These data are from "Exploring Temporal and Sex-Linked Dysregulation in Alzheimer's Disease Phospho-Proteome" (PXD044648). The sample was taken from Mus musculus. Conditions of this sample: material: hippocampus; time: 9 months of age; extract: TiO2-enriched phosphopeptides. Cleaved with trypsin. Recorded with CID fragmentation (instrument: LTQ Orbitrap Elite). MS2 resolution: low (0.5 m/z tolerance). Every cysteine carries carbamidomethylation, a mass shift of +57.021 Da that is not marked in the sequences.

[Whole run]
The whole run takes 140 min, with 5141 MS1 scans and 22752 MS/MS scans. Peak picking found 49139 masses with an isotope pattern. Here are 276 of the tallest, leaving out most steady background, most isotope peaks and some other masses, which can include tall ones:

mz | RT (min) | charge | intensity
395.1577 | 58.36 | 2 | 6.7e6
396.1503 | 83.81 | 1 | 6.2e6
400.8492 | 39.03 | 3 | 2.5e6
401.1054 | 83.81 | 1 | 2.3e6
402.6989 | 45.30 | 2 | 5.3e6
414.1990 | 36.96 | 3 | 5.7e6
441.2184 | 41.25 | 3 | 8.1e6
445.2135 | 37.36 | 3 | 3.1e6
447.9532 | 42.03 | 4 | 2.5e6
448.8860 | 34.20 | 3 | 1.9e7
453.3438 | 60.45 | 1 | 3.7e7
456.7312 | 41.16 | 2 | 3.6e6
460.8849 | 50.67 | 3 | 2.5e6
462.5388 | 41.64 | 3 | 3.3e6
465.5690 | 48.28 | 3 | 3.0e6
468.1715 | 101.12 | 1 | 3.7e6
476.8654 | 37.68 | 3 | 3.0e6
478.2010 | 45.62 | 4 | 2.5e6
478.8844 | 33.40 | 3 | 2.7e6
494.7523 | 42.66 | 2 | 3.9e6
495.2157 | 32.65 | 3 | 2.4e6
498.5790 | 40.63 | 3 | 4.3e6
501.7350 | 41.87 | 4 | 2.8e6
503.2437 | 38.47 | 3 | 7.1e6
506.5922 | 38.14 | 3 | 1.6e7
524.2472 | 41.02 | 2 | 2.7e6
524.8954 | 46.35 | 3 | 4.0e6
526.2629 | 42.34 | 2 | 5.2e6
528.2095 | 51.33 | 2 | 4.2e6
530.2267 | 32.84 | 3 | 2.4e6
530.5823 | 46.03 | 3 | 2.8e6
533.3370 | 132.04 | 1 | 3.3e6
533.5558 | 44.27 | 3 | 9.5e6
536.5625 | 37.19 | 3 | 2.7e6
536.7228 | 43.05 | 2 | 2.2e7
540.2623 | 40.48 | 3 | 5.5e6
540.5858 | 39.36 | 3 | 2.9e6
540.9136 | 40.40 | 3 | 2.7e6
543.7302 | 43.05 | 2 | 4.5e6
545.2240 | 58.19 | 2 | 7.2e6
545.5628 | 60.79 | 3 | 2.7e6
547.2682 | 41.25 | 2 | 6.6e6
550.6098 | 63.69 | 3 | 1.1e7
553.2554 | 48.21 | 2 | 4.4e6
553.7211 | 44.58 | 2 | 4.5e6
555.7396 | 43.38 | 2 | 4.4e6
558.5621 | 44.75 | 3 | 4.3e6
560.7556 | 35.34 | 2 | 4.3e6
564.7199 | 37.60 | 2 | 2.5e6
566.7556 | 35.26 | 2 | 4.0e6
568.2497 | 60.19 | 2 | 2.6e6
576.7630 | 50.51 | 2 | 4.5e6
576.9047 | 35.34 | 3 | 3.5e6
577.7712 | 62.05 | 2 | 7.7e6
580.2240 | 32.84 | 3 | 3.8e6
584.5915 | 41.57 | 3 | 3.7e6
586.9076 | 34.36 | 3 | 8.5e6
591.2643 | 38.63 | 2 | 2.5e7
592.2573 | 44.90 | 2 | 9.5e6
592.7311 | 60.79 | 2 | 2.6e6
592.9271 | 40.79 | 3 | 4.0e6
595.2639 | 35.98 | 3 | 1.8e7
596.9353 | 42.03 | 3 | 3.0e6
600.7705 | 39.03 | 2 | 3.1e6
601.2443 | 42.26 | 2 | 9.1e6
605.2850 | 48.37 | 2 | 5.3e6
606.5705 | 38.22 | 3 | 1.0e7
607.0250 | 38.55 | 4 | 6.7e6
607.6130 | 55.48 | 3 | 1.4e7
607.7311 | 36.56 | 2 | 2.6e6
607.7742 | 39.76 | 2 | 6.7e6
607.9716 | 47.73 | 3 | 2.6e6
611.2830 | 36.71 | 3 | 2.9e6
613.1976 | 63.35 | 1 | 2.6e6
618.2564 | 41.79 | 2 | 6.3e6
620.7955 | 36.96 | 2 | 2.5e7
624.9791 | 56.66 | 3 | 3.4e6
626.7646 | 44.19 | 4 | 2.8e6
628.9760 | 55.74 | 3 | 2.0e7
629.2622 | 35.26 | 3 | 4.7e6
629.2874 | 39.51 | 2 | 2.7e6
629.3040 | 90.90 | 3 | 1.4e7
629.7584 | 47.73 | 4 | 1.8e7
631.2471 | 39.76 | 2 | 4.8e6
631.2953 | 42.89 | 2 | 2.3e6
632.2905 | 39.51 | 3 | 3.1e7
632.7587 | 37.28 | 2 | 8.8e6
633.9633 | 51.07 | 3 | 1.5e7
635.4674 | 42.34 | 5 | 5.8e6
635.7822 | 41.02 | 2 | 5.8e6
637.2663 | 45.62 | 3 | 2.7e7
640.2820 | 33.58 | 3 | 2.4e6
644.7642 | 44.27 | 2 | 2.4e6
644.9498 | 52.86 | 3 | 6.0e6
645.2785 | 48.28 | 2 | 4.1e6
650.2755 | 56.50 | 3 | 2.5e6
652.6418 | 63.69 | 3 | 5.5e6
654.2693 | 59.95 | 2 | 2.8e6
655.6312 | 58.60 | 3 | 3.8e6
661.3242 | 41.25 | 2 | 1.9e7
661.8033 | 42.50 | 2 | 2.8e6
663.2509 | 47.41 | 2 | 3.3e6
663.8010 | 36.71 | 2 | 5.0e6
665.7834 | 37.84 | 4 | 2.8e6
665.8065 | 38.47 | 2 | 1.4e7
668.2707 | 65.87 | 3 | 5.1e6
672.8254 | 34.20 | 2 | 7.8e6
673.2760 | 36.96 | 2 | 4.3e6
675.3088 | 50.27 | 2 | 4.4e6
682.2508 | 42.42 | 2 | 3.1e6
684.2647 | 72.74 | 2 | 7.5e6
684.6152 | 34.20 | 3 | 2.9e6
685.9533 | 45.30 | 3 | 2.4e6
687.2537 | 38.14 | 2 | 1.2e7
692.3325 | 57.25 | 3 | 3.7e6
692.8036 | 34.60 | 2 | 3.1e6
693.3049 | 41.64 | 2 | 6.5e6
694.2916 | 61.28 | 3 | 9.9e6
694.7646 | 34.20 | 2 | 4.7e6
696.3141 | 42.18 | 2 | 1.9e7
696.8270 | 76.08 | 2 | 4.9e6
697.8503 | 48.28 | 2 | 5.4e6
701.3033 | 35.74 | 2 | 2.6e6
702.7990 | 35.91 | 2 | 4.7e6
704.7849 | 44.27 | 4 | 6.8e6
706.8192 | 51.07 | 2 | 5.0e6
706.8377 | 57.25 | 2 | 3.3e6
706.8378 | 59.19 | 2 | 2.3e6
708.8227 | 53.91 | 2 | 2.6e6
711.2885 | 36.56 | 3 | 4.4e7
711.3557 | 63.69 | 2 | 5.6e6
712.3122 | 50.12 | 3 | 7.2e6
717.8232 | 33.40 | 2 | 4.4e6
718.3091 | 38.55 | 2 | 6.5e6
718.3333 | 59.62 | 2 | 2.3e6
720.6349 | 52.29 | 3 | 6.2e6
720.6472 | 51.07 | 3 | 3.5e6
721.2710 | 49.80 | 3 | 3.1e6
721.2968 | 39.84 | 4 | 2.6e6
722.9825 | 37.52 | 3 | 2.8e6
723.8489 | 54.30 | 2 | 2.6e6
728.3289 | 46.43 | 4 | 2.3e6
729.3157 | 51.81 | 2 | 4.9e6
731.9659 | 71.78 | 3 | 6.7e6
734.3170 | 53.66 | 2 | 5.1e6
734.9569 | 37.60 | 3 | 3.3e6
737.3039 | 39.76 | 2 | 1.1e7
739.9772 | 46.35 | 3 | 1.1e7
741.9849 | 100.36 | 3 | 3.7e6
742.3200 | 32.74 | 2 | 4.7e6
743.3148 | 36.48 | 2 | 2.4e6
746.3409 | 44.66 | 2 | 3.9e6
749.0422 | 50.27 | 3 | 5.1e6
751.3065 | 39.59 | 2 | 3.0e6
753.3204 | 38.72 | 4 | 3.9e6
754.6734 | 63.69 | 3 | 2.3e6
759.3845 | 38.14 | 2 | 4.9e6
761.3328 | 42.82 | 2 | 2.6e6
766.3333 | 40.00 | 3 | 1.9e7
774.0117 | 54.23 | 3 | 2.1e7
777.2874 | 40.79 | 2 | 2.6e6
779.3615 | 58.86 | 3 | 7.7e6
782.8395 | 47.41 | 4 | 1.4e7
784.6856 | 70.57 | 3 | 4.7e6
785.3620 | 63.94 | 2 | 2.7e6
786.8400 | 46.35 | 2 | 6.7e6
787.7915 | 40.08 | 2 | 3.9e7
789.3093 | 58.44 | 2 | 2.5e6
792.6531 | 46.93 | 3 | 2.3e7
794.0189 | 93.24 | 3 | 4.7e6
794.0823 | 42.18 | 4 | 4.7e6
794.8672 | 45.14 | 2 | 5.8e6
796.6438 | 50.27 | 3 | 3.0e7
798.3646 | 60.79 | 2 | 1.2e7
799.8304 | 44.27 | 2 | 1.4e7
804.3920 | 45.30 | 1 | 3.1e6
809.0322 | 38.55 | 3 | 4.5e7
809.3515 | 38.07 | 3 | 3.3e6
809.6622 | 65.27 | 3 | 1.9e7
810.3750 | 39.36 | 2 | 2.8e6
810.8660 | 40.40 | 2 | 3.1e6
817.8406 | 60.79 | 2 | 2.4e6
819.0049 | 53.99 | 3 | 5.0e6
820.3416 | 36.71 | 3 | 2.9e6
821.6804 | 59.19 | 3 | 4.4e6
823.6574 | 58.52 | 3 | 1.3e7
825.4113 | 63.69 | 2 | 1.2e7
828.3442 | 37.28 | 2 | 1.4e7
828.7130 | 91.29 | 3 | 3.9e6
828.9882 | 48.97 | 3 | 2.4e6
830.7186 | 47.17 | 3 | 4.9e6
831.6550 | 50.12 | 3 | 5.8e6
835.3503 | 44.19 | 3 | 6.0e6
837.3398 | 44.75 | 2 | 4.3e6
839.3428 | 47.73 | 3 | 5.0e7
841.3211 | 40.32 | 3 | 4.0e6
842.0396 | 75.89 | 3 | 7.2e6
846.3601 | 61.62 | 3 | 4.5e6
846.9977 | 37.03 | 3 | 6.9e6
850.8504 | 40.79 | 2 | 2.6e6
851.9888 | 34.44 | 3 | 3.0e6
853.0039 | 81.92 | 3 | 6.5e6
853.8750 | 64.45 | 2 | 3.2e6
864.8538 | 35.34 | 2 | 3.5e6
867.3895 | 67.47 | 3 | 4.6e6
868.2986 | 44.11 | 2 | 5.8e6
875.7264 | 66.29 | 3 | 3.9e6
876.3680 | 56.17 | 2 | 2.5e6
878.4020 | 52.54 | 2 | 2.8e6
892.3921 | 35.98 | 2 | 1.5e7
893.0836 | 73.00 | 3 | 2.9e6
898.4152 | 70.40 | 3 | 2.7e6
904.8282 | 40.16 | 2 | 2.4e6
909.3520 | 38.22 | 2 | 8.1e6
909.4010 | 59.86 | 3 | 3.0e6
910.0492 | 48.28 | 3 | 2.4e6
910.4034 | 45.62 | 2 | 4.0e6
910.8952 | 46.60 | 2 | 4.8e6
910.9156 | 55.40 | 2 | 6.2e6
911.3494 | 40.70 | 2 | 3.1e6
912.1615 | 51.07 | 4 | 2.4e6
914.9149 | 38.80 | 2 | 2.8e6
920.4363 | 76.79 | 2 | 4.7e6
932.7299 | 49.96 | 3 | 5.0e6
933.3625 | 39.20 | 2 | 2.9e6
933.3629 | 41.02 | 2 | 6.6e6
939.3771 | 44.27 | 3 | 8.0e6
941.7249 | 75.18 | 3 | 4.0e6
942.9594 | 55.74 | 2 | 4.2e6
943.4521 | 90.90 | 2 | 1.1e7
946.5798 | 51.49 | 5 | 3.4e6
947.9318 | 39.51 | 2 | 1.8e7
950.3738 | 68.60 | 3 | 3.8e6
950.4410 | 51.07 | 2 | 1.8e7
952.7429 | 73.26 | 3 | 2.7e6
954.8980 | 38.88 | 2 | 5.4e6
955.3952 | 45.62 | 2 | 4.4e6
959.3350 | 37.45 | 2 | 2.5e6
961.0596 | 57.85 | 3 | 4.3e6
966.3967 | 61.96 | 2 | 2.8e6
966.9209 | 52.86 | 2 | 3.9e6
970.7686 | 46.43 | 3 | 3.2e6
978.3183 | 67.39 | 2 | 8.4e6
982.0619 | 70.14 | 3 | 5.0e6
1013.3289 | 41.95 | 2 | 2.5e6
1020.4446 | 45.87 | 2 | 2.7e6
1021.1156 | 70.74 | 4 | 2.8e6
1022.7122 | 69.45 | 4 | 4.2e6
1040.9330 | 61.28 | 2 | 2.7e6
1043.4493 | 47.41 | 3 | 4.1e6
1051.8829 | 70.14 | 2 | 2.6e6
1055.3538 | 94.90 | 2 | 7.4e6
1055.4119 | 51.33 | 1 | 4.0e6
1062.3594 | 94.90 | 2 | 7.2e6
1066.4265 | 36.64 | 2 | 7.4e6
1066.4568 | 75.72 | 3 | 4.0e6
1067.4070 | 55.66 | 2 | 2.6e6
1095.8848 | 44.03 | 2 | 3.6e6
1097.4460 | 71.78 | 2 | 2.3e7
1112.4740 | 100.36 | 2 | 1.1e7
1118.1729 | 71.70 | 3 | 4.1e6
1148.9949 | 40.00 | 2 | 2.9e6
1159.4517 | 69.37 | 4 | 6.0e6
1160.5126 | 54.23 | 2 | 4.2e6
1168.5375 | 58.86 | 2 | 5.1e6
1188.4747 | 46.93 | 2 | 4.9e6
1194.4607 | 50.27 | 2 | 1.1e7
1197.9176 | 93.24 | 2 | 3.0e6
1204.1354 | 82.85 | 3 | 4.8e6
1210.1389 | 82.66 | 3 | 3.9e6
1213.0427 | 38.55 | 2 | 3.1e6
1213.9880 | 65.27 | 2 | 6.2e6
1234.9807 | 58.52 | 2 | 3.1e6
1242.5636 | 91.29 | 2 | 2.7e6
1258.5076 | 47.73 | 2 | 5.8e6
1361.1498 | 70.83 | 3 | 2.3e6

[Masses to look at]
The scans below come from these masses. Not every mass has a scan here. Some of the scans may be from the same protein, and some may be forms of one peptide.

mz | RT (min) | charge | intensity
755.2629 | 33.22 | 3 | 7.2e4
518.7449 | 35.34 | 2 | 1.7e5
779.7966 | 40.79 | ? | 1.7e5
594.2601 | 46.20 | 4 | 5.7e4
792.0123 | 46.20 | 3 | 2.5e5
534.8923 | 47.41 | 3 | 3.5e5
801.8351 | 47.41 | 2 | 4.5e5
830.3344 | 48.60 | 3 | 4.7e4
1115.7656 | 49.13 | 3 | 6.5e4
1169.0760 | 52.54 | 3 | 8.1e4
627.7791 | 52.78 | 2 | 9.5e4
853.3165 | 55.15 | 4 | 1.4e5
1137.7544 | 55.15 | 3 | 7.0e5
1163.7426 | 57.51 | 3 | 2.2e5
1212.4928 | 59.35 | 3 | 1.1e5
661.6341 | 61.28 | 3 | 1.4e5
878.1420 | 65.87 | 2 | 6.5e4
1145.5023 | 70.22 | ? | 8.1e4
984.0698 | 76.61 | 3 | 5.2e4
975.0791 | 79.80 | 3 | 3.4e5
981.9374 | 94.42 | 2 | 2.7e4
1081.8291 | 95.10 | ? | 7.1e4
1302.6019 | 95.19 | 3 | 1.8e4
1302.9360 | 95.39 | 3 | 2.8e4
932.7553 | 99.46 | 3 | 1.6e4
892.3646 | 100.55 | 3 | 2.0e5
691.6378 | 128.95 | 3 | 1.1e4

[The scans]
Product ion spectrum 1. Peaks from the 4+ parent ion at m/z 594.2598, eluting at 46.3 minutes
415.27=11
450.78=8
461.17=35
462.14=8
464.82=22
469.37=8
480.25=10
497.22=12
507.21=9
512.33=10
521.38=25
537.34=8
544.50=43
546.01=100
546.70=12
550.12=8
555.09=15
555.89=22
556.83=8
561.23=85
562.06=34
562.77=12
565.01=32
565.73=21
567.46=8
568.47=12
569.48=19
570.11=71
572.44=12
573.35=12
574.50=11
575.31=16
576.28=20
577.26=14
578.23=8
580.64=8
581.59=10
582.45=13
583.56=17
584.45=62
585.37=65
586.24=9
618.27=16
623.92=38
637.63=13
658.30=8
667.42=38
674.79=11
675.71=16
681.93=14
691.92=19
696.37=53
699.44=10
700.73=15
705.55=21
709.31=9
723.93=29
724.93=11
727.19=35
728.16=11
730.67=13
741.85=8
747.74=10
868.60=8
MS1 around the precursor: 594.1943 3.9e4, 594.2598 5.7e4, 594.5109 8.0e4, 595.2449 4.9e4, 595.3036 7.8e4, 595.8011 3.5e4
Interpreted peaks: 570.11: p-H3PO4^4, 667.42: y12^2, 623.92: y11^2, 565.01: b10^2, 723.93: y13^2, 699.44: b13^2
Proposed peptide: SPERTEEVLSPDGS[+79.9663]PSKS[+79.9663]PSK (50%); else SPERTEEVLSPDGS[+79.9663]PSKSPS[+79.9663]K (10%); else SPERTEEVLSPDGS[+79.9663]PS[+79.9663]KSPSK (5%); else SPERTEEVLSPDGSPSKS[+79.9663]PS[+79.9663]K (5%)
These differ only in where the modification sits.
Protein: Gamma-adducin (Add3, Q9QYB5), if the peptide is right

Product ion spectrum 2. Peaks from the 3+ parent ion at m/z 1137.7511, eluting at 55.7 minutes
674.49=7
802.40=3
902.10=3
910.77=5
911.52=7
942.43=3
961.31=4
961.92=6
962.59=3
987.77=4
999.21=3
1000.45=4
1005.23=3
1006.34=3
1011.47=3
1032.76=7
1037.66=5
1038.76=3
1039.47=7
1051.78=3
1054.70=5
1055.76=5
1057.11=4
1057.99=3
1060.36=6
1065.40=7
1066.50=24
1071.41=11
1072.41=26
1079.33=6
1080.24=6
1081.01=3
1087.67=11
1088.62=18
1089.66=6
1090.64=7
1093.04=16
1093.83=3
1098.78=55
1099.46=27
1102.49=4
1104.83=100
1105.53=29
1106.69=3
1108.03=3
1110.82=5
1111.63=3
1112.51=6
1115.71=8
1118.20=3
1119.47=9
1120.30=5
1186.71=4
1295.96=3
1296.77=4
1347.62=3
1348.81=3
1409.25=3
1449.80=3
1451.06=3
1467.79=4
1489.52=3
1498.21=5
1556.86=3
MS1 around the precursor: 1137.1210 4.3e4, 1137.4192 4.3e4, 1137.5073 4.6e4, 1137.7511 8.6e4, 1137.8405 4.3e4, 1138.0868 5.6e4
Interpreted peaks: 1104.83: p-H3PO4^3, 1102.49: y20-H3PO4^2, 942.43: y16^2, 1295.96: y24-H3PO4^2
Proposed peptide: T[+79.9663]PTPLMANDSTETSEAGEEEEDHEGDS[+79.9663]ENK as its M+2 isotope (10%); else TPT[+79.9663]PLMANDSTETSEAGEEEEDHEGDS[+79.9663]ENK as its M+2 isotope (10%); else TPT[+79.9663]PLMANDSTETS[+79.9663]EAGEEEEDHEGDSENK as its M+2 isotope (10%); else T[+79.9663]PTPLMANDSTETS[+79.9663]EAGEEEEDHEGDSENK as its M+2 isotope (10%)
These differ only in where the modification sits.
Protein: Synaptic vesicle membrane protein VAT-1 homolog-like (Vat1l, Q80TB8), if the peptide is right

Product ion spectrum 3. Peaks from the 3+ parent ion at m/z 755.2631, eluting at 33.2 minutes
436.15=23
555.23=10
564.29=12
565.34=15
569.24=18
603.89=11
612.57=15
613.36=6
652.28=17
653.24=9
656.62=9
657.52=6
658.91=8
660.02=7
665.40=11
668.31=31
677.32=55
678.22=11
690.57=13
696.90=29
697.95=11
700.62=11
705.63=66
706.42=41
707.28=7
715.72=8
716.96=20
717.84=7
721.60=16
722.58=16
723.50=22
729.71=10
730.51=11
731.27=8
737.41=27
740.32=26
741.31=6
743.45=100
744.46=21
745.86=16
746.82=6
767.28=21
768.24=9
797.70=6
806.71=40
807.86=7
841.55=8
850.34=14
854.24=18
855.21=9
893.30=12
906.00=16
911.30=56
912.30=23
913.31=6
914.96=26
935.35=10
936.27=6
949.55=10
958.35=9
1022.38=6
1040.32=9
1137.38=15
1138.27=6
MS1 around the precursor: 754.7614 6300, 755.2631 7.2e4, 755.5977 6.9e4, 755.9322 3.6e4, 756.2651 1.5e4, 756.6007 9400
Interpreted peaks: 705.63: b13^2, 911.30: y9, 677.32: b12^2 or b6, 806.71: b15^2, 668.31: b12-H2O^2, 696.90: b13-H2O^2, 740.32: b14-H2O^2, 914.96: b17^2, 912.30: y9 isotope, 436.15: y4, 767.28: y7, 854.24: y8, 569.24: b10^2, 652.28: y6, 906.00: b17-H2O^2, 1137.38: b10, 565.34: y5, 850.34: b16^2, 564.29: y11^2, 893.30: y9-H2O, 665.40: y13^2, 603.89: b11-H2O^2, 935.35: b8 or y17^2, 729.71: y14^2, 768.24: y7 isotope, 855.21: y8 isotope, 958.35: b18^2, 1040.32: y10, 653.24: y6 isotope, 1138.27: b10 isotope, 797.70: b15-H2O^2
Proposed peptide: AEGHS[+79.9663]DEESDSEGSDSESSSR (90%)
Protein: Serine/threonine-protein kinase 26 (Stk26, Q99JT2)

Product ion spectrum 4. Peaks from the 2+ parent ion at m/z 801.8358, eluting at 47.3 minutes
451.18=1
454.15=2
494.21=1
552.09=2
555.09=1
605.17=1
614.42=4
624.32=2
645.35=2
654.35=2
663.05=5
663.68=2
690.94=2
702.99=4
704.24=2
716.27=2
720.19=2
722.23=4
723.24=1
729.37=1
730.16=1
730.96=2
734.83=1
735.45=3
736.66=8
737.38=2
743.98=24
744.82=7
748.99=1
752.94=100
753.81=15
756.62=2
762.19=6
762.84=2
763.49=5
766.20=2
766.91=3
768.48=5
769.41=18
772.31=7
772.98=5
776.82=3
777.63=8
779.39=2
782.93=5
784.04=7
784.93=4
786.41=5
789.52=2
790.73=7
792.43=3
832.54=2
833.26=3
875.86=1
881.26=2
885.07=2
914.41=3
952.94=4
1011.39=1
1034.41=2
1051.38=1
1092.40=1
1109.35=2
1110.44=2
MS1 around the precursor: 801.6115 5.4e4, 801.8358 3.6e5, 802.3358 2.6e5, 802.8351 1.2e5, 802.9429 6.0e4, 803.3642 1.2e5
Interpreted peaks: 752.94: p-H3PO4^2, 722.23: y6, 833.26: y7-NH3, 552.09: y4, 624.32: y6-H3PO4, 723.24: y6 isotope
Proposed peptide: YNTDCVQGLTHS[+79.9663]K (90%); else YNTDCVQGLT[+79.9663]HSK (5%)
These differ only in where the modification sits.
Protein: Sodium/potassium-transporting ATPase subunit alpha-3 (Atp1a3, Q6PIC6)

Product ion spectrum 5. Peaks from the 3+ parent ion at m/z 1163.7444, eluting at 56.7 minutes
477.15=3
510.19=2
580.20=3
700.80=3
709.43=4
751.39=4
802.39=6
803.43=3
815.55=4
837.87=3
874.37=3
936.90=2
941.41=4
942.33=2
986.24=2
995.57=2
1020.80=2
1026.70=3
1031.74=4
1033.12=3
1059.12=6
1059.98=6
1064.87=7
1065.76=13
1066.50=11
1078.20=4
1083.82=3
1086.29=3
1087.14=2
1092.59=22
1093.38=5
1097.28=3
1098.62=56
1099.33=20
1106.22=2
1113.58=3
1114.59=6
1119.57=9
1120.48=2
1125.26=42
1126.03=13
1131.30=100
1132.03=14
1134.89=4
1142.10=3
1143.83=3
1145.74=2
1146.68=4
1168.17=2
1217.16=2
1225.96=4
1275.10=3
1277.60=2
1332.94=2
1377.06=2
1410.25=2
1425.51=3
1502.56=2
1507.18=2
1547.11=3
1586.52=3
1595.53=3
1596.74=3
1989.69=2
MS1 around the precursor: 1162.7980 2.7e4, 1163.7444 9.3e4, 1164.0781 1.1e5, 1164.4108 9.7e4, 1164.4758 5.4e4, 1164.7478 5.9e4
Interpreted peaks: 1131.30: p-H3PO4^3, 1092.59: b19-H2O^2 or y19-NH3^2, 802.39: y14^2, 941.41: b9, 1225.96: y21-H3PO4^2, 709.43: y12^2, 1275.10: y21^2, 1595.53: y27^2, 837.87: y15^2, 477.15: y4, 580.20: y10^2, 936.90: y17-H3PO4^2, 1502.56: b13-NH3, 510.19: b5, 942.33: b9 isotope, 1507.18: b26^2
Proposed peptide: TPTPLMANDS[+79.9663]T[+79.9663]ETS[+79.9663]EAGEEEEDHEGDSENK (45%); else TPTPLMANDS[+79.9663]TET[+79.9663]S[+79.9663]EAGEEEEDHEGDSENK (30%); else TPTPLMANDST[+79.9663]ET[+79.9663]S[+79.9663]EAGEEEEDHEGDSENK (10%)
These differ only in where the modification sits.
Protein: Synaptic vesicle membrane protein VAT-1 homolog-like (Vat1l, Q80TB8), if the peptide is right

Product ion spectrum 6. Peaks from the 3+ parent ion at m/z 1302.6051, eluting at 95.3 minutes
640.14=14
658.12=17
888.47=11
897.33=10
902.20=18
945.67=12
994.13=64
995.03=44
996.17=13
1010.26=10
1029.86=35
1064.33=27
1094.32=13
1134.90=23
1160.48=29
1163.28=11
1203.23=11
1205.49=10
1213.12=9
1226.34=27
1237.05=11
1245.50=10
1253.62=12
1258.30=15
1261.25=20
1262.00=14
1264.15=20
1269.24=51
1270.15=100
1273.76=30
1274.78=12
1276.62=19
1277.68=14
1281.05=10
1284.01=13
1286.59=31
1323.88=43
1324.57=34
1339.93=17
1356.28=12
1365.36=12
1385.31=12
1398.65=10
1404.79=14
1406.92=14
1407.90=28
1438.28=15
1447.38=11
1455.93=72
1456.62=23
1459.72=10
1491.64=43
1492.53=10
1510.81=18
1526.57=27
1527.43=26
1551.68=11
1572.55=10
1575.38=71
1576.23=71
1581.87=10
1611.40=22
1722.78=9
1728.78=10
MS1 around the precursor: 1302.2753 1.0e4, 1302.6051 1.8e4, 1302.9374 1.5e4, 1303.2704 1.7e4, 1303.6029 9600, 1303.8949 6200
Interpreted peaks: 1455.93: y27^2, 1575.38: y30^2, 994.13: y18^2, 1269.24: p-H3PO4^3, 1491.64: y28^2, 1323.88: y25^2, 1029.86: y19^2, 1526.57: y30-H3PO4^2 or y29^2, 1134.90: y21^2 or b23-H2O^2, 902.20: y16^2, 658.12: b7-H3PO4, 1406.92: y27-H3PO4^2 or y26^2, 945.67: y17^2, 897.33: b10-H3PO4
Proposed peptide: SDS[+79.9663]DEAAPAAPS[+79.9663]PPPSPLAPSPSTNPLVDVELESFKK as its M+1 isotope (45%); else S[+79.9663]DSDEAAPAAPS[+79.9663]PPPSPLAPSPSTNPLVDVELESFKK as its M+1 isotope (40%)
These differ only in where the modification sits.
Protein: Mitogen-activated protein kinase kinase kinase 10 (Map3k10, Q66L42)

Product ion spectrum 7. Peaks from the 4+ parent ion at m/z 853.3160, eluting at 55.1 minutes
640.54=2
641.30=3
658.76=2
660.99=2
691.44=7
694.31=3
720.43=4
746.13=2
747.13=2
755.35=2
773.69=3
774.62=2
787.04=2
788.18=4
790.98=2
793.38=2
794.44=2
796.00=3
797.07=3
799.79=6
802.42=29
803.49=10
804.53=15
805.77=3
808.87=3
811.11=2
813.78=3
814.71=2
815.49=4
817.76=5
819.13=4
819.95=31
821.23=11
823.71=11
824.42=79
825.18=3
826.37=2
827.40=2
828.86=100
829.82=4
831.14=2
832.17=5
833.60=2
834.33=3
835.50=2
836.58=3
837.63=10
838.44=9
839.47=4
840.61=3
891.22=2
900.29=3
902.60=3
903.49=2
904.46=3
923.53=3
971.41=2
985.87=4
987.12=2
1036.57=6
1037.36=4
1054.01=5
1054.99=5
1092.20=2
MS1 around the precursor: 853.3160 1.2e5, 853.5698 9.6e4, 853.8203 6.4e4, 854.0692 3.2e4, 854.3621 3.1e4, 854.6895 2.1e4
Interpreted peaks: 828.86: p-H3PO4^4, 802.42: y14^2, 823.71: y21^3, 837.63: y15^2, 641.30: b6
Proposed peptide: TPTPLMANDS[+79.9663]TETS[+79.9663]EAGEEEEDHEGDSENK as its M+1 isotope (15%); else TPTPLMANDS[+79.9663]TETSEAGEEEEDHEGDS[+79.9663]ENK as its M+1 isotope (10%); else T[+79.9663]PTPLMANDSTETS[+79.9663]EAGEEEEDHEGDSENK as its M+1 isotope (10%); else TPT[+79.9663]PLMANDSTETS[+79.9663]EAGEEEEDHEGDSENK as its M+1 isotope (5%)
These differ only in where the modification sits.
Protein: Synaptic vesicle membrane protein VAT-1 homolog-like (Vat1l, Q80TB8), if the peptide is right

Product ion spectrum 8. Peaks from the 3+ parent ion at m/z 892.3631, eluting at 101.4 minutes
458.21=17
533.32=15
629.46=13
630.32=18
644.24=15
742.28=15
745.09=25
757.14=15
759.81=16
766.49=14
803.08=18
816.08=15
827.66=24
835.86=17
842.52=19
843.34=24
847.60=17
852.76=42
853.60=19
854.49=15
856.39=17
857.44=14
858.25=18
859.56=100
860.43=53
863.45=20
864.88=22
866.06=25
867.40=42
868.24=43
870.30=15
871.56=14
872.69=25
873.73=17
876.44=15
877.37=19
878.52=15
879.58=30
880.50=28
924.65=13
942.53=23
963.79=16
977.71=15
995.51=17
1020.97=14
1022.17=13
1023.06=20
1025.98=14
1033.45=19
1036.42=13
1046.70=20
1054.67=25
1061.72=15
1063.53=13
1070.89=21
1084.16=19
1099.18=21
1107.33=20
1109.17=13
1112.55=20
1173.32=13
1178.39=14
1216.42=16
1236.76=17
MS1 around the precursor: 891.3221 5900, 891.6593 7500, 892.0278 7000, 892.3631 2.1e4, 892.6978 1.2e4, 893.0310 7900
Interpreted peaks: no assignments
Proposed peptide: no reliable match

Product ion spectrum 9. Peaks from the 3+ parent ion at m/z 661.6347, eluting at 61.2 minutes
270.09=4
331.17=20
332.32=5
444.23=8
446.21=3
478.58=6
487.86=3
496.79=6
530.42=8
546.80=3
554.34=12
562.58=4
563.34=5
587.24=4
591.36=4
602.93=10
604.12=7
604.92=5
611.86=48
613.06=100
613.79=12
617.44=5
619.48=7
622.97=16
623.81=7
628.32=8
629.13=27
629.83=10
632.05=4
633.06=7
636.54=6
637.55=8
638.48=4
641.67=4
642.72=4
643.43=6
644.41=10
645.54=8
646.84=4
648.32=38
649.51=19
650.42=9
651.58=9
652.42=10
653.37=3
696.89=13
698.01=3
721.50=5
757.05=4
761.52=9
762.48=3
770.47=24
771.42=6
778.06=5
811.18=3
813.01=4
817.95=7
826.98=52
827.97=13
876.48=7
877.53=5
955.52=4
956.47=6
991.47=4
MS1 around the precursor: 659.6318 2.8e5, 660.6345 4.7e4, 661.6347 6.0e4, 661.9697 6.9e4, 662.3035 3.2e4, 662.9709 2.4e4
Interpreted peaks: 613.06: b16^3, 826.98: b14^2, 648.32: y6, 629.13: p-H3PO4^3, 770.47: b13^2, 331.17: y3, 649.51: y6 isotope, 696.89: b12^2, 554.34: b9^2, 761.52: y7, 444.23: y4, 876.48: y8, 619.48: b11-H3PO4^2, 778.06: b14-H3PO4^2, 721.50: b13-H3PO4^2, 591.36: y5, 991.47: y9, 762.48: y7 isotope, 546.80: y10^2
Proposed peptide: RVHSDS[+79.9663]ETDDIGFIPSK (50%); else RVHS[+79.9663]DSETDDIGFIPSK (45%)
These differ only in where the modification sits.
Protein: Disks large homolog 4 (Dlg4, Q62108)

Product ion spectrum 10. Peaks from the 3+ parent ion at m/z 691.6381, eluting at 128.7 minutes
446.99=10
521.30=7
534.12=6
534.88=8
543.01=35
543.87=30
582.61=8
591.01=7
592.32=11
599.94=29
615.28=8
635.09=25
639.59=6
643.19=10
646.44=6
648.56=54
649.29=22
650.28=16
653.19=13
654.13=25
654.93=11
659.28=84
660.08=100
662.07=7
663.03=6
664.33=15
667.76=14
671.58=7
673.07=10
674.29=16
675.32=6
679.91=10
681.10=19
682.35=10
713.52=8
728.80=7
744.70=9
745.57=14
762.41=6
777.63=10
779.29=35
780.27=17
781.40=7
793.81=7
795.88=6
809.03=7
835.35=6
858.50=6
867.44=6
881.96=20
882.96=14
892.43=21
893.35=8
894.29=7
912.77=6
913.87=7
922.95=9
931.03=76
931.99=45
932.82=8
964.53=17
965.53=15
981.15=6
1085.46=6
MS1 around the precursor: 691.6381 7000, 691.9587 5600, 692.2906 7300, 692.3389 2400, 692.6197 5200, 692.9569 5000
Interpreted peaks: no assignments
Proposed peptide: not identified

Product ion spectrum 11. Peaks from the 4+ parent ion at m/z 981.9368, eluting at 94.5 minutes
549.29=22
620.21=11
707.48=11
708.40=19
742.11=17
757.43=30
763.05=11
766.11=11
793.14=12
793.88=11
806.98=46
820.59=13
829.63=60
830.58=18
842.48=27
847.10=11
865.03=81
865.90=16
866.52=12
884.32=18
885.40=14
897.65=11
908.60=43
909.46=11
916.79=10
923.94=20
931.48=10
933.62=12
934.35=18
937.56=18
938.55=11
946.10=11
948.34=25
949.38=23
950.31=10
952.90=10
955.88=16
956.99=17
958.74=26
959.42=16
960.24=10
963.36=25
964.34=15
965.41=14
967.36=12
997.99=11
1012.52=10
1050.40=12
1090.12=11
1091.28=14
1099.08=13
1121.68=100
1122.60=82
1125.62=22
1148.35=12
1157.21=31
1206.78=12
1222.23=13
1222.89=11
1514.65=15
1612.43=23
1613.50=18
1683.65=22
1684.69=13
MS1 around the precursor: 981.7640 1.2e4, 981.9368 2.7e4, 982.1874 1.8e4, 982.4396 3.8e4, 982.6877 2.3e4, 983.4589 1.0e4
Interpreted peaks: 1121.68: y22^2, 865.03: y17^2, 829.63: y16^2, 806.98: b15^2, 908.60: y18^2, 1157.21: y23^2, 757.43: b14^2, 948.34: b9, 549.29: y4, 1683.65: b16, 1125.62: b22-H2O^2, 937.56: y8, 955.88: b19-H3PO4^2, 1514.65: b15-H3PO4, 1684.69: b16 isotope, 1099.08: b21^2, 1050.40: y9 or b21-H3PO4^2, 1206.78: y24^2, 707.48: y6, 620.21: y5, 938.55: y8 isotope, 1090.12: b21-H2O^2
Proposed peptide: LAS[+79.9663]PS[+79.9663]GSTSS[+79.9663]GLEVVAPEVTSAPVSGPGILDDSATICR (30%); else LAS[+79.9663]PSGS[+79.9663]TSS[+79.9663]GLEVVAPEVTSAPVSGPGILDDSATICR (25%); else LAS[+79.9663]PSGSTS[+79.9663]S[+79.9663]GLEVVAPEVTSAPVSGPGILDDSATICR (10%); else LAS[+79.9663]PSGST[+79.9663]SS[+79.9663]GLEVVAPEVTSAPVSGPGILDDSATICR (10%)
These differ only in where the modification sits.
Protein: Transcription intermediary factor 1-beta (Trim28, Q62318), if the peptide is right

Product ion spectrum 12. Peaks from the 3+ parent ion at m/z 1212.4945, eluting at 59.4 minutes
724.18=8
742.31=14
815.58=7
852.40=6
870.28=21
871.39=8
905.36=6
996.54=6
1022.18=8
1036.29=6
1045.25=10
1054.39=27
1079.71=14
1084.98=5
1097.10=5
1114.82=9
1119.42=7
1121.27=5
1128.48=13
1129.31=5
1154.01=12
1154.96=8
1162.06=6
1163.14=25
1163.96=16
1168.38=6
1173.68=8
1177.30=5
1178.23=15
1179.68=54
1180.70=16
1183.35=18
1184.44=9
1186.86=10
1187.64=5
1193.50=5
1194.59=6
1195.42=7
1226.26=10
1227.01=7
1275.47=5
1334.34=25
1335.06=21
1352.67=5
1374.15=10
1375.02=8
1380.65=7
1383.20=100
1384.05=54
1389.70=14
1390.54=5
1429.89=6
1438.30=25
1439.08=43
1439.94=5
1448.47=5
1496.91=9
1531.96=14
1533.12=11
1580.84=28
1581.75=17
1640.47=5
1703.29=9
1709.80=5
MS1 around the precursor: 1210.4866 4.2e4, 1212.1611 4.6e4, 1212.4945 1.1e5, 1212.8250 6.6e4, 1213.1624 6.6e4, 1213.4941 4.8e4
Interpreted peaks: 1383.20: y24^2, 1179.68: p-H3PO4^3, 1580.84: y28^2, 1054.39: b10, 870.28: b8, 1183.35: b11, 1178.23: y20^2, 1531.96: y27^2 or y28-H3PO4^2, 742.31: b7, 1128.48: y19^2, 1374.15: y24-H2O^2, 1226.26: y21^2, 1045.25: y18^2, 1184.44: b11 isotope, 1496.91: y26^2, 724.18: b7-H2O, 871.39: b8 isotope, 1119.42: y19-H2O^2, 905.36: y8, 1429.89: b25^2, 852.40: b8-H2O, 996.54: y17^2, 1084.98: b19^2, 1121.27: y10, 1177.30: y21-H3PO4^2
Proposed peptide: VMDEPAVQPSEPVS[+79.9663]PSCDYDTETDEAKEDDAK as its M+1 isotope (55%); else VMDEPAVQPSEPVSPS[+79.9663]CDYDTETDEAKEDDAK as its M+1 isotope (15%); else VMDEPAVQPSEPVSPSCDY[+79.9663]DTETDEAKEDDAK as its M+1 isotope (10%)
These differ only in where the modification sits.
Protein: Diacylglycerol kinase eta (Dgkh, D3YXJ0), if the peptide is right

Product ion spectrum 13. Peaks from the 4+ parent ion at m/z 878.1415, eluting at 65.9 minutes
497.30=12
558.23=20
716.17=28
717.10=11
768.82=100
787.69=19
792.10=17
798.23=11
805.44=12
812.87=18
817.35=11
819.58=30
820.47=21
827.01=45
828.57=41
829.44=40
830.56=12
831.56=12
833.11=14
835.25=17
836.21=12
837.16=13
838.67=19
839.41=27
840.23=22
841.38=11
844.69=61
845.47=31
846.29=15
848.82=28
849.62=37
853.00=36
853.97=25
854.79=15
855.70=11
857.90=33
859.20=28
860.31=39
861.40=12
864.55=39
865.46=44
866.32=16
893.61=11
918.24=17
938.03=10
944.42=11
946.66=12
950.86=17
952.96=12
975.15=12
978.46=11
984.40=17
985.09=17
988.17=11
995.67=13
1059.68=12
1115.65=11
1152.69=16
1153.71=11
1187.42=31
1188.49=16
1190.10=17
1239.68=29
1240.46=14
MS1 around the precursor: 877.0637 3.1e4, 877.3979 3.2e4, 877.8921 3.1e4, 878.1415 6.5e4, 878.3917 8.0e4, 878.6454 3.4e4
Interpreted peaks: 853.00: p-H3PO4^4, 1187.42: b10, 1239.68: b22^2, 716.17: y7, 558.23: y5, 1190.10: b21^2, 918.24: y9 or b16^2, 1188.49: b10 isotope, 944.42: b8, 717.10: y7 isotope
Proposed peptide: REESPMDVDQPS[+79.9663]PSAQDTQSIVISDGTPQGEK as its M+1 isotope (65%); else REESPMDVDQPSPS[+79.9663]AQDTQSIVISDGTPQGEK as its M+1 isotope (10%); else REESPMDVDQPSPSAQDTQS[+79.9663]IVISDGTPQGEK as its M+1 isotope (10%)
These differ only in where the modification sits.
Protein: E3 ubiquitin-protein ligase HUWE1 (Huwe1, Q7TMY8)

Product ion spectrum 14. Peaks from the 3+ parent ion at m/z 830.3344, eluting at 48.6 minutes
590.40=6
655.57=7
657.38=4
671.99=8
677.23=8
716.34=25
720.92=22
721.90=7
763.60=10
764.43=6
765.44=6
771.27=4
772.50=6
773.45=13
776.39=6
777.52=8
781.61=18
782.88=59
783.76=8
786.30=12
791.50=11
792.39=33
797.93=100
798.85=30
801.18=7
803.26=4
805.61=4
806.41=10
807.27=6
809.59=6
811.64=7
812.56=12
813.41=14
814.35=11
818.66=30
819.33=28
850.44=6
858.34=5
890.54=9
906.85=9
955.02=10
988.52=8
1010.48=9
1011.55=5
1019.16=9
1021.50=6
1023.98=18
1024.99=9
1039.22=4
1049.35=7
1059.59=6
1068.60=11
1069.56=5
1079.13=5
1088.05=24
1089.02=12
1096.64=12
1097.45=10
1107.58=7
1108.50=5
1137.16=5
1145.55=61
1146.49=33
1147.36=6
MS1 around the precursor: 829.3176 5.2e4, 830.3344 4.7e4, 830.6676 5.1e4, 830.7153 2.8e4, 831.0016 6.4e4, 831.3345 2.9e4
Interpreted peaks: 797.93: p-H3PO4^3, 1145.55: y21^2, 1088.05: y20^2, 720.92: y13^2, 1023.98: y18^2, 1096.64: y21-H3PO4^2, 806.41: y8, 955.02: b18-H2O^2, 906.85: b16^2, 1010.48: y19-H3PO4^2, 988.52: y17^2, 677.23: y7, 1049.35: b10, 1107.58: b21^2, 1059.59: y19^2, 807.27: y8 isotope, 850.44: y15^2
Proposed peptide: AQDGAAM[+15.9949]EMQPLKS[+79.9663]EEGGDGDEK (60%); else AQDGAAMEM[+15.9949]QPLKS[+79.9663]EEGGDGDEK (35%)
These differ only in where the modification sits.
Protein: Plasma membrane calcium-transporting ATPase 1 (Atp2b1, G5E829)

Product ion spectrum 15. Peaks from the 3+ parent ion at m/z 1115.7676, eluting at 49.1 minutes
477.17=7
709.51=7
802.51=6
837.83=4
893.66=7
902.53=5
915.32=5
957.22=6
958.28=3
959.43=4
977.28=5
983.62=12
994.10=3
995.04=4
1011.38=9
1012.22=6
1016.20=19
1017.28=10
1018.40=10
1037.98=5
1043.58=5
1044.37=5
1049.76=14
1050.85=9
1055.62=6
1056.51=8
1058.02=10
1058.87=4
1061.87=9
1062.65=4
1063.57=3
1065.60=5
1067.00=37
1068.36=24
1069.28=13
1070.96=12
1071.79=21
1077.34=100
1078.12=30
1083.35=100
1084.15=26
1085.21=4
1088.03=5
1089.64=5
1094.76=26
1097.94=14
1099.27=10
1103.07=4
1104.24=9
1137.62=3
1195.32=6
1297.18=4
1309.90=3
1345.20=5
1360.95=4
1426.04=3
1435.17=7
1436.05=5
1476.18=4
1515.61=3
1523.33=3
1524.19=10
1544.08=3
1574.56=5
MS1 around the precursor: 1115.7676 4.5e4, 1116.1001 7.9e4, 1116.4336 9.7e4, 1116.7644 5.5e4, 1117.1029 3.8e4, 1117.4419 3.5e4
Interpreted peaks: 1083.35: p-H3PO4^3, 1016.20: y27^3, 1049.76: y28^3 or y29-H3PO4^3, 983.62: y27-H3PO4^3 or y26^3, 1435.17: b26^2, 477.17: y4, 709.51: y12^2, 1044.37: b10, 1345.20: y24^2, 915.32: y8, 902.53: y16^2, 837.83: y15^2
Proposed peptide: TPTPLM[+15.9949]ANDSTETS[+79.9663]EAGEEEEDHEGDSENK (25%); else TPTPLM[+15.9949]ANDS[+79.9663]TETSEAGEEEEDHEGDSENK (25%); else TPTPLM[+15.9949]ANDST[+79.9663]ETSEAGEEEEDHEGDSENK (25%); else TPTPLM[+15.9949]ANDSTET[+79.9663]SEAGEEEEDHEGDSENK (10%)
These differ only in where the modification sits.
Protein: Synaptic vesicle membrane protein VAT-1 homolog-like (Vat1l, Q80TB8)

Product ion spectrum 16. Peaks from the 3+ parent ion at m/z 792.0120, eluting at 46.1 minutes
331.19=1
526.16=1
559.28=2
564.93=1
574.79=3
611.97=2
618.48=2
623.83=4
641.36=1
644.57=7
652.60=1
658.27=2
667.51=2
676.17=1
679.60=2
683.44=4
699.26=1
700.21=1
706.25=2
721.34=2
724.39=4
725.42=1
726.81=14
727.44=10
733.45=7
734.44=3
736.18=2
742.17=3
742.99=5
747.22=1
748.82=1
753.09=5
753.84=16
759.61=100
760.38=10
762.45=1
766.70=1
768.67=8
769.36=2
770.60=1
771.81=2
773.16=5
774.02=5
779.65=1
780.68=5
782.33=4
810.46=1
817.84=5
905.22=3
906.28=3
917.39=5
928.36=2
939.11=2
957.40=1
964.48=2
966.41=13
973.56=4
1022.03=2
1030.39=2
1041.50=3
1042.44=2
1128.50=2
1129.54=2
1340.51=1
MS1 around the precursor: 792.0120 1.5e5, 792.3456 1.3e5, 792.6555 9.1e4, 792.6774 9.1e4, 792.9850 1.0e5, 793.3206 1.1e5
Interpreted peaks: 759.61: p-H3PO4^3, 623.83: y11^2, 683.44: b6-NH3, 973.56: b18-H3PO4^2, 782.33: b15-H3PO4^2, 1041.50: b9, 574.79: y11-H3PO4^2, 658.27: y12-H2O^2, 1128.50: b10, 939.11: b17^2, 928.36: b8, 618.48: y12-H3PO4^2, 1042.44: b9 isotope, 1129.54: b10 isotope
Proposed peptide: SPERTEEVLSPDGS[+79.9663]PSKS[+79.9663]PSK (75%); else SPERTEEVLSPDGS[+79.9663]PS[+79.9663]KSPSK (15%)
These differ only in where the modification sits.
Protein: Gamma-adducin (Add3, Q9QYB5)

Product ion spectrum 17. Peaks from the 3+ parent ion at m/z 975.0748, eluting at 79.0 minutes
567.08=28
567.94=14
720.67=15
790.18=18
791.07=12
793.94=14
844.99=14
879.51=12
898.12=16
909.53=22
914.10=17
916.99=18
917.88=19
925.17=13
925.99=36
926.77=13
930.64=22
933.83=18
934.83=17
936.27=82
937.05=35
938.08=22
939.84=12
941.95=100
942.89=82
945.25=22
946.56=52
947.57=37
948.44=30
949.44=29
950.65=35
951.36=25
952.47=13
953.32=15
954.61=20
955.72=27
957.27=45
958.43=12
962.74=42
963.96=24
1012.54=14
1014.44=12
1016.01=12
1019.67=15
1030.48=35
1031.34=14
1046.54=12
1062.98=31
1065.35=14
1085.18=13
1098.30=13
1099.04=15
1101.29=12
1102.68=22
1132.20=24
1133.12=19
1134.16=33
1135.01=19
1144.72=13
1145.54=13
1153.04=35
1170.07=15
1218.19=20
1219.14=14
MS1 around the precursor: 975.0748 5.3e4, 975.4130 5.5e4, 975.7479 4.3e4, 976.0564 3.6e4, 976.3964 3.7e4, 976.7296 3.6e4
Interpreted peaks: 946.56: b22^2, 957.27: b12, 1134.16: y26^2, 1062.98: y24^2, 898.12: y20^2, 1019.67: y23^2, 958.43: b12 isotope, 1046.54: b26-H3PO4^2
Proposed peptide: [+42.0106]-AASAAATAAASAATAAS[+79.9663]AASGS[+79.9663]PGSGEGSAGGEK (10%); else [+42.0106]-AASAAATAAASAAT[+79.9663]AASAASGS[+79.9663]PGSGEGSAGGEK (10%); else [+42.0106]-AASAAATAAASAATAASAAS[+79.9663]GS[+79.9663]PGSGEGSAGGEK (10%); else [+42.0106]-AAS[+79.9663]AAATAAASAATAASAASGS[+79.9663]PGSGEGSAGGEK (5%)
These differ only in where the modification sits.
Protein: Transcription intermediary factor 1-beta (Trim28, Q62318), if the peptide is right

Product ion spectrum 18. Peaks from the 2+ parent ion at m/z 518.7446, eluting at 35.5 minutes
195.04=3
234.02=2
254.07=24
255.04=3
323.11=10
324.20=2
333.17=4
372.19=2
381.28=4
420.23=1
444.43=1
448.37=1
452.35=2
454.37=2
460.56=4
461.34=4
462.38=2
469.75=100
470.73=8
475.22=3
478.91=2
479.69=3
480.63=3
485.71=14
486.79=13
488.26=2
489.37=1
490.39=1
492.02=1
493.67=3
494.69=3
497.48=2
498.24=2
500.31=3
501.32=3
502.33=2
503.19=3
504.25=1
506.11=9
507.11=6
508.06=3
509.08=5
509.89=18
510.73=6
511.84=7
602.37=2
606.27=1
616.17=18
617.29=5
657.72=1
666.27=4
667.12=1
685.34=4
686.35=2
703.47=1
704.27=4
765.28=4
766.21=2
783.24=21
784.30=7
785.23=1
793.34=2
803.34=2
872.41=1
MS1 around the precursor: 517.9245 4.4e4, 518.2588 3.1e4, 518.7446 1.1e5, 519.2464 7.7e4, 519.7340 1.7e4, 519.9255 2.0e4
Interpreted peaks: no assignments
Proposed peptide: unknown

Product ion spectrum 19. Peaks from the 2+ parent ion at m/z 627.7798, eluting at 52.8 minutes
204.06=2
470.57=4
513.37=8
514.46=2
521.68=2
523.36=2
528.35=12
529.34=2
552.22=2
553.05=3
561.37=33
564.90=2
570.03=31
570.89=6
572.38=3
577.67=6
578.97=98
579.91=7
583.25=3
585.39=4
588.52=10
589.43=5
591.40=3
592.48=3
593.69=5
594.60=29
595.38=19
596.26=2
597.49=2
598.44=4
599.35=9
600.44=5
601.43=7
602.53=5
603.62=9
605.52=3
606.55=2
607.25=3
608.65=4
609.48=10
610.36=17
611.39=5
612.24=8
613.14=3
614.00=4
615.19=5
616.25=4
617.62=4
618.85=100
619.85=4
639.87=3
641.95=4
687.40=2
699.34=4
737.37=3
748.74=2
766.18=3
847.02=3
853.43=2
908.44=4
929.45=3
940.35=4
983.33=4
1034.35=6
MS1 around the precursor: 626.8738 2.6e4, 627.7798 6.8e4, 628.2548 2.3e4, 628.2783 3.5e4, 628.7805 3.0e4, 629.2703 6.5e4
Interpreted peaks: 618.85: p-H2O^2, 578.97: p-H3PO4^2, 528.35: y5, 599.35: y6, 1034.35: b9-NH3, 600.44: y6 isotope, 940.35: y9, 853.43: y8, 204.06: y2, 529.34: y5 isotope
Proposed peptide: QWSSS[+79.9663]APNLGK (60%); else QWSS[+79.9663]SAPNLGK (30%); else QWS[+79.9663]SSAPNLGK (5%)
These differ only in where the modification sits.
Protein: Mitogen-activated protein kinase kinase kinase 10 (Map3k10, Q66L42) (or a close relative)

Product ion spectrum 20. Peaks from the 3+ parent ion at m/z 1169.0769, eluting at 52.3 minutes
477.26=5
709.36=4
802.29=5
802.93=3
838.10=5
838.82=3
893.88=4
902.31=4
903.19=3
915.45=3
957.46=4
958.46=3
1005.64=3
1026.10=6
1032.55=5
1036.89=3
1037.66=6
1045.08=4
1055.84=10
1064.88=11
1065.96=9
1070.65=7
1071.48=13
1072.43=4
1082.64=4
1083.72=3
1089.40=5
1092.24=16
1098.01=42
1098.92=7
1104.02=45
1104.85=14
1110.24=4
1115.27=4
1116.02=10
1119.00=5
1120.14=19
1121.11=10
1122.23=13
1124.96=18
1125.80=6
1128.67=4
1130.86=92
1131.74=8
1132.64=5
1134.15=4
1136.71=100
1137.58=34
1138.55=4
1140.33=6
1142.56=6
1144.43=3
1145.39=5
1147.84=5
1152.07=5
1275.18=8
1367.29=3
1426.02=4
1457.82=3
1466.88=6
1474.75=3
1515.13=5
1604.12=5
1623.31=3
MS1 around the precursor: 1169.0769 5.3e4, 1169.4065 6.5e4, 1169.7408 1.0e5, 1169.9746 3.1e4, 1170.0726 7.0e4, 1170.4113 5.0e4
Interpreted peaks: 1136.71: p-H3PO4^3, 1124.96: b20-H3PO4^2, 838.10: y15^2, 477.26: y4, 1045.08: b18^2, 902.31: y16^2, 1426.02: y26-H3PO4^2, 1474.75: y27-H3PO4^2, 915.45: y8, 1623.31: b28^2
Proposed peptide: T[+79.9663]PT[+79.9663]PLM[+15.9949]ANDS[+79.9663]TETSEAGEEEEDHEGDSENK (20%); else T[+79.9663]PT[+79.9663]PLM[+15.9949]ANDSTETS[+79.9663]EAGEEEEDHEGDSENK (15%); else T[+79.9663]PT[+79.9663]PLM[+15.9949]ANDST[+79.9663]ETSEAGEEEEDHEGDSENK (10%); else T[+79.9663]PT[+79.9663]PLM[+15.9949]ANDSTET[+79.9663]SEAGEEEEDHEGDSENK (5%)
These differ only in where the modification sits.
Protein: Synaptic vesicle membrane protein VAT-1 homolog-like (Vat1l, Q80TB8), if the peptide is right

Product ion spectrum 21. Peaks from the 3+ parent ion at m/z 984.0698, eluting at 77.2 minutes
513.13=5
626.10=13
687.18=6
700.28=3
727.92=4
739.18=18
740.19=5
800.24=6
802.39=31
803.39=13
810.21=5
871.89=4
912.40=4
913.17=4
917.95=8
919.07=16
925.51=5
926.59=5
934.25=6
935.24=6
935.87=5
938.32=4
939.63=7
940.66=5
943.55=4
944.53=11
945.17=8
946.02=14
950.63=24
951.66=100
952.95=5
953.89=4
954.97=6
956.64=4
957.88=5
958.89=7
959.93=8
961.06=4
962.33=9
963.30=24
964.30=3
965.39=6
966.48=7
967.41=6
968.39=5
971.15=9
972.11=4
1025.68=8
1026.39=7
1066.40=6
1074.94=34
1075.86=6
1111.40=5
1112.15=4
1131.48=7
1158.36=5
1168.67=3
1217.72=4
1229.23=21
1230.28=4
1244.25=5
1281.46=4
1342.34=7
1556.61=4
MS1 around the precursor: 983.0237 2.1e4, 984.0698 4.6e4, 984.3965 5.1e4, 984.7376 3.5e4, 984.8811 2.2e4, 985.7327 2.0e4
Interpreted peaks: 951.66: p-H3PO4^3, 1074.94: y18^2, 802.39: b9, 803.39: b9 isotope, 626.10: y11-H3PO4^2, 944.53: y8, 1131.48: y19^2, 954.97: b19-H3PO4^2, 1111.40: y9, 1244.25: y22^2, 700.28: y6
Proposed peptide: VPPGIGPAIPEEDTVES[+79.9663]AS[+79.9663]DES[+79.9663]LGESK (25%); else VPPGIGPAIPEEDTVES[+79.9663]AS[+79.9663]DESLGES[+79.9663]K (20%); else VPPGIGPAIPEEDT[+79.9663]VESAS[+79.9663]DES[+79.9663]LGESK (10%); else VPPGIGPAIPEEDT[+79.9663]VESAS[+79.9663]DESLGES[+79.9663]K (10%)
These differ only in where the modification sits.
Protein: Diacylglycerol kinase eta (Dgkh, D3YXJ0), if the peptide is right

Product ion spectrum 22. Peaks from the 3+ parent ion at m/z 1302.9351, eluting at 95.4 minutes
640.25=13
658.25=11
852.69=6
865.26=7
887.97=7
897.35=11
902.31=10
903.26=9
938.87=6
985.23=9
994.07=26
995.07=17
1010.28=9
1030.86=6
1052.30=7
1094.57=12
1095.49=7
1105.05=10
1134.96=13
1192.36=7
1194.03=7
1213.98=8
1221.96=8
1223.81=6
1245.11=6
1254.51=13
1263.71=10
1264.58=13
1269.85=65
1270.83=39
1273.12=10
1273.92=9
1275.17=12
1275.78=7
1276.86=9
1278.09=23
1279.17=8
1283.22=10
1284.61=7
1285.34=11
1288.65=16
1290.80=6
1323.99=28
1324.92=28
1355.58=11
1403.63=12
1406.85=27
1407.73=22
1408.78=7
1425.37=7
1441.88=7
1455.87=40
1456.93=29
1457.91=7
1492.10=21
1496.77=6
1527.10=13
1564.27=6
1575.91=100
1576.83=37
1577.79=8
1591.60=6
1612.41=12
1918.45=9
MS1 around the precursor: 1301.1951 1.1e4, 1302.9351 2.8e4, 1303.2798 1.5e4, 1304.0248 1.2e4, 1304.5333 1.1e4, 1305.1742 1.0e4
Interpreted peaks: 1269.85: p-H3PO4^3, 1455.87: y27^2, 1323.99: y25^2, 1406.85: y27-H3PO4^2 or y26^2, 994.07: y18^2, 1288.65: y11-H2O, 1527.10: y29^2, 1275.17: y24^2, 1403.63: y12, 1094.57: y9, 658.25: b7-H3PO4, 897.35: b10-H3PO4, 1918.45: b19, 1425.37: a14, 1095.49: y9 isotope
Proposed peptide: S[+79.9663]DSDEAAPAAPS[+79.9663]PPPSPLAPSPSTNPLVDVELESFKK as its M+2 isotope (40%); else SDS[+79.9663]DEAAPAAPS[+79.9663]PPPSPLAPSPSTNPLVDVELESFKK as its M+2 isotope (20%); else S[+79.9663]DSDEAAPAAPS[+79.9663]PPPSPLAPSPSTN[+0.9840]PLVDVELESFKK as its M+1 isotope (20%)
Protein: Mitogen-activated protein kinase kinase kinase 10 (Map3k10, Q66L42)

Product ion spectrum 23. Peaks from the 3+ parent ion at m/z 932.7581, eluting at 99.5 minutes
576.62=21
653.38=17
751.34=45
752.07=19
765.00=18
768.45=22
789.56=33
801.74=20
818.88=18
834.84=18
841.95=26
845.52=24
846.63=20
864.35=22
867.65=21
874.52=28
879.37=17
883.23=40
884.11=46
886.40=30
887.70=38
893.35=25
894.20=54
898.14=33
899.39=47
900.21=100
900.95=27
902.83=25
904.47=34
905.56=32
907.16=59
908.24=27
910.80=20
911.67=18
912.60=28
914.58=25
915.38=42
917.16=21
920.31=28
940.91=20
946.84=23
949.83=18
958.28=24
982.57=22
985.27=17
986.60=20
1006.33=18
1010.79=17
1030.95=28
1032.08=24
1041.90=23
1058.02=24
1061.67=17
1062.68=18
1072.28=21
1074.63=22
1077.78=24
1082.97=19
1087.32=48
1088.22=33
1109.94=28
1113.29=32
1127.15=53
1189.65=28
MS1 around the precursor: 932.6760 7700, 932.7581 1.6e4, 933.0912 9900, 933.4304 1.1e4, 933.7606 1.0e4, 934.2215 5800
Interpreted peaks: 900.21: p-H3PO4^3, 751.34: y13^2, 915.38: b17^2, 904.47: b9, 898.14: y16-H3PO4^2 or y15^2, 886.40: b9-H2O, 1030.95: y18^2, 841.95: y14^2, 946.84: y16^2, 1074.63: y19^2, 982.57: y17^2, 768.45: y6, 1072.28: b21-H3PO4^2 or b20^2, 653.38: y5
Proposed peptide: DEPPPLSPAPLT[+79.9663]PAT[+79.9663]PSSLDPFFSR (65%); else DEPPPLS[+79.9663]PAPLTPAT[+79.9663]PSSLDPFFSR (10%); else DEPPPLSPAPLT[+79.9663]PATPS[+79.9663]SLDPFFSR (5%); else DEPPPLSPAPLT[+79.9663]PATPSS[+79.9663]LDPFFSR (5%)
These differ only in where the modification sits.
Protein: E3 ubiquitin-protein ligase HUWE1 (Huwe1, Q7TMY8)

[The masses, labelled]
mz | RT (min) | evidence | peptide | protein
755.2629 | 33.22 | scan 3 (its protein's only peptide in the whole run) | AEGHS[+79.9663]DEESDSEGSDSESSSR | Stk26 (rests on one peptide)
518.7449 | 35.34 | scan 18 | not assigned | -
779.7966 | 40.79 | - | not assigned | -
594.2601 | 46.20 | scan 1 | SPERTEEVLSPDGS[+79.9663]PSKS[+79.9663]PSK (only a guess) | Add3, if the peptide is right
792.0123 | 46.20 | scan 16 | SPERTEEVLSPDGS[+79.9663]PSKS[+79.9663]PSK (site uncertain) | Add3
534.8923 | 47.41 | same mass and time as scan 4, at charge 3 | YNTDCVQGLTHS[+79.9663]K (site uncertain) | Atp1a3
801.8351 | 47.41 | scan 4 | YNTDCVQGLTHS[+79.9663]K (site uncertain) | Atp1a3
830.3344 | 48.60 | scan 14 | AQDGAAM[+15.9949]EMQPLKS[+79.9663]EEGGDGDEK (site uncertain) | Atp2b1
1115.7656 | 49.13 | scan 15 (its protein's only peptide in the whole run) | TPTPLM[+15.9949]ANDSTETS[+79.9663]EAGEEEEDHEGDSENK (site uncertain) | Vat1l (rests on one peptide)
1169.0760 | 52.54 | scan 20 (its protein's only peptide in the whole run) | T[+79.9663]PT[+79.9663]PLM[+15.9949]ANDS[+79.9663]TETSEAGEEEEDHEGDSENK (only a guess) | Vat1l, if the peptide is right (rests on one peptide)
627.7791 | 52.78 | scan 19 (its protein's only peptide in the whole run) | QWSSS[+79.9663]APNLGK (site uncertain) | Map3k10 (or a close relative) (rests on one peptide)
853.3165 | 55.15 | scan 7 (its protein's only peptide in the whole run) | TPTPLMANDS[+79.9663]TETS[+79.9663]EAGEEEEDHEGDSENK as its M+1 isotope (only a guess) | Vat1l, if the peptide is right (rests on one peptide)
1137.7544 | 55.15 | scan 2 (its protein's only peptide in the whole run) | T[+79.9663]PTPLMANDSTETSEAGEEEEDHEGDS[+79.9663]ENK as its M+2 isotope (only a guess) | Vat1l, if the peptide is right (rests on one peptide)
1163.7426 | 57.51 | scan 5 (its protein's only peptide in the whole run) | TPTPLMANDS[+79.9663]T[+79.9663]ETS[+79.9663]EAGEEEEDHEGDSENK (only a guess) | Vat1l, if the peptide is right (rests on one peptide)
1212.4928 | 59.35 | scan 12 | VMDEPAVQPSEPVS[+79.9663]PSCDYDTETDEAKEDDAK as its M+1 isotope (uncertain) | Dgkh, if the peptide is right
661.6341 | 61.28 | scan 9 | RVHSDS[+79.9663]ETDDIGFIPSK (site uncertain) | Dlg4
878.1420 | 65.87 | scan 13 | REESPMDVDQPS[+79.9663]PSAQDTQSIVISDGTPQGEK as its M+1 isotope (site uncertain) | Huwe1
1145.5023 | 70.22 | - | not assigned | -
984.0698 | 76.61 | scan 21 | VPPGIGPAIPEEDTVES[+79.9663]AS[+79.9663]DES[+79.9663]LGESK (only a guess) | Dgkh, if the peptide is right
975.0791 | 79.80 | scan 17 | [+42.0106]-AASAAATAAASAATAAS[+79.9663]AASGS[+79.9663]PGSGEGSAGGEK (only a guess) | Trim28, if the peptide is right
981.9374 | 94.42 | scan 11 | LAS[+79.9663]PS[+79.9663]GSTSS[+79.9663]GLEVVAPEVTSAPVSGPGILDDSATICR (only a guess) | Trim28, if the peptide is right
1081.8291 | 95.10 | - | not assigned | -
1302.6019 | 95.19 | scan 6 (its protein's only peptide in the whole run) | SDS[+79.9663]DEAAPAAPS[+79.9663]PPPSPLAPSPSTNPLVDVELESFKK as its M+1 isotope (site uncertain) | Map3k10 (rests on one peptide)
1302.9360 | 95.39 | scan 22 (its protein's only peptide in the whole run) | S[+79.9663]DSDEAAPAAPS[+79.9663]PPPSPLAPSPSTNPLVDVELESFKK as its M+2 isotope (modification uncertain) | Map3k10 (rests on one peptide)
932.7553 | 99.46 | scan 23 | DEPPPLSPAPLT[+79.9663]PAT[+79.9663]PSSLDPFFSR (site uncertain) | Huwe1
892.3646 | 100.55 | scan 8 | not assigned | -
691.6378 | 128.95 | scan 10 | not assigned | -

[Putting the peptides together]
- Scans 6, 19 and 22: 2 peptides of Mitogen-activated protein kinase kinase kinase 10 (Map3k10, Q66L42). These scans cover residues 579-589 and 756-792 of its 940 residues. 1 of the peptides could also come from a close relative.
- Scans 13 and 23: 2 peptides of E3 ubiquitin-protein ligase HUWE1 (Huwe1, Q7TMY8). These scans cover residues 3807-3838 and 3916-3940 of its 4377 residues.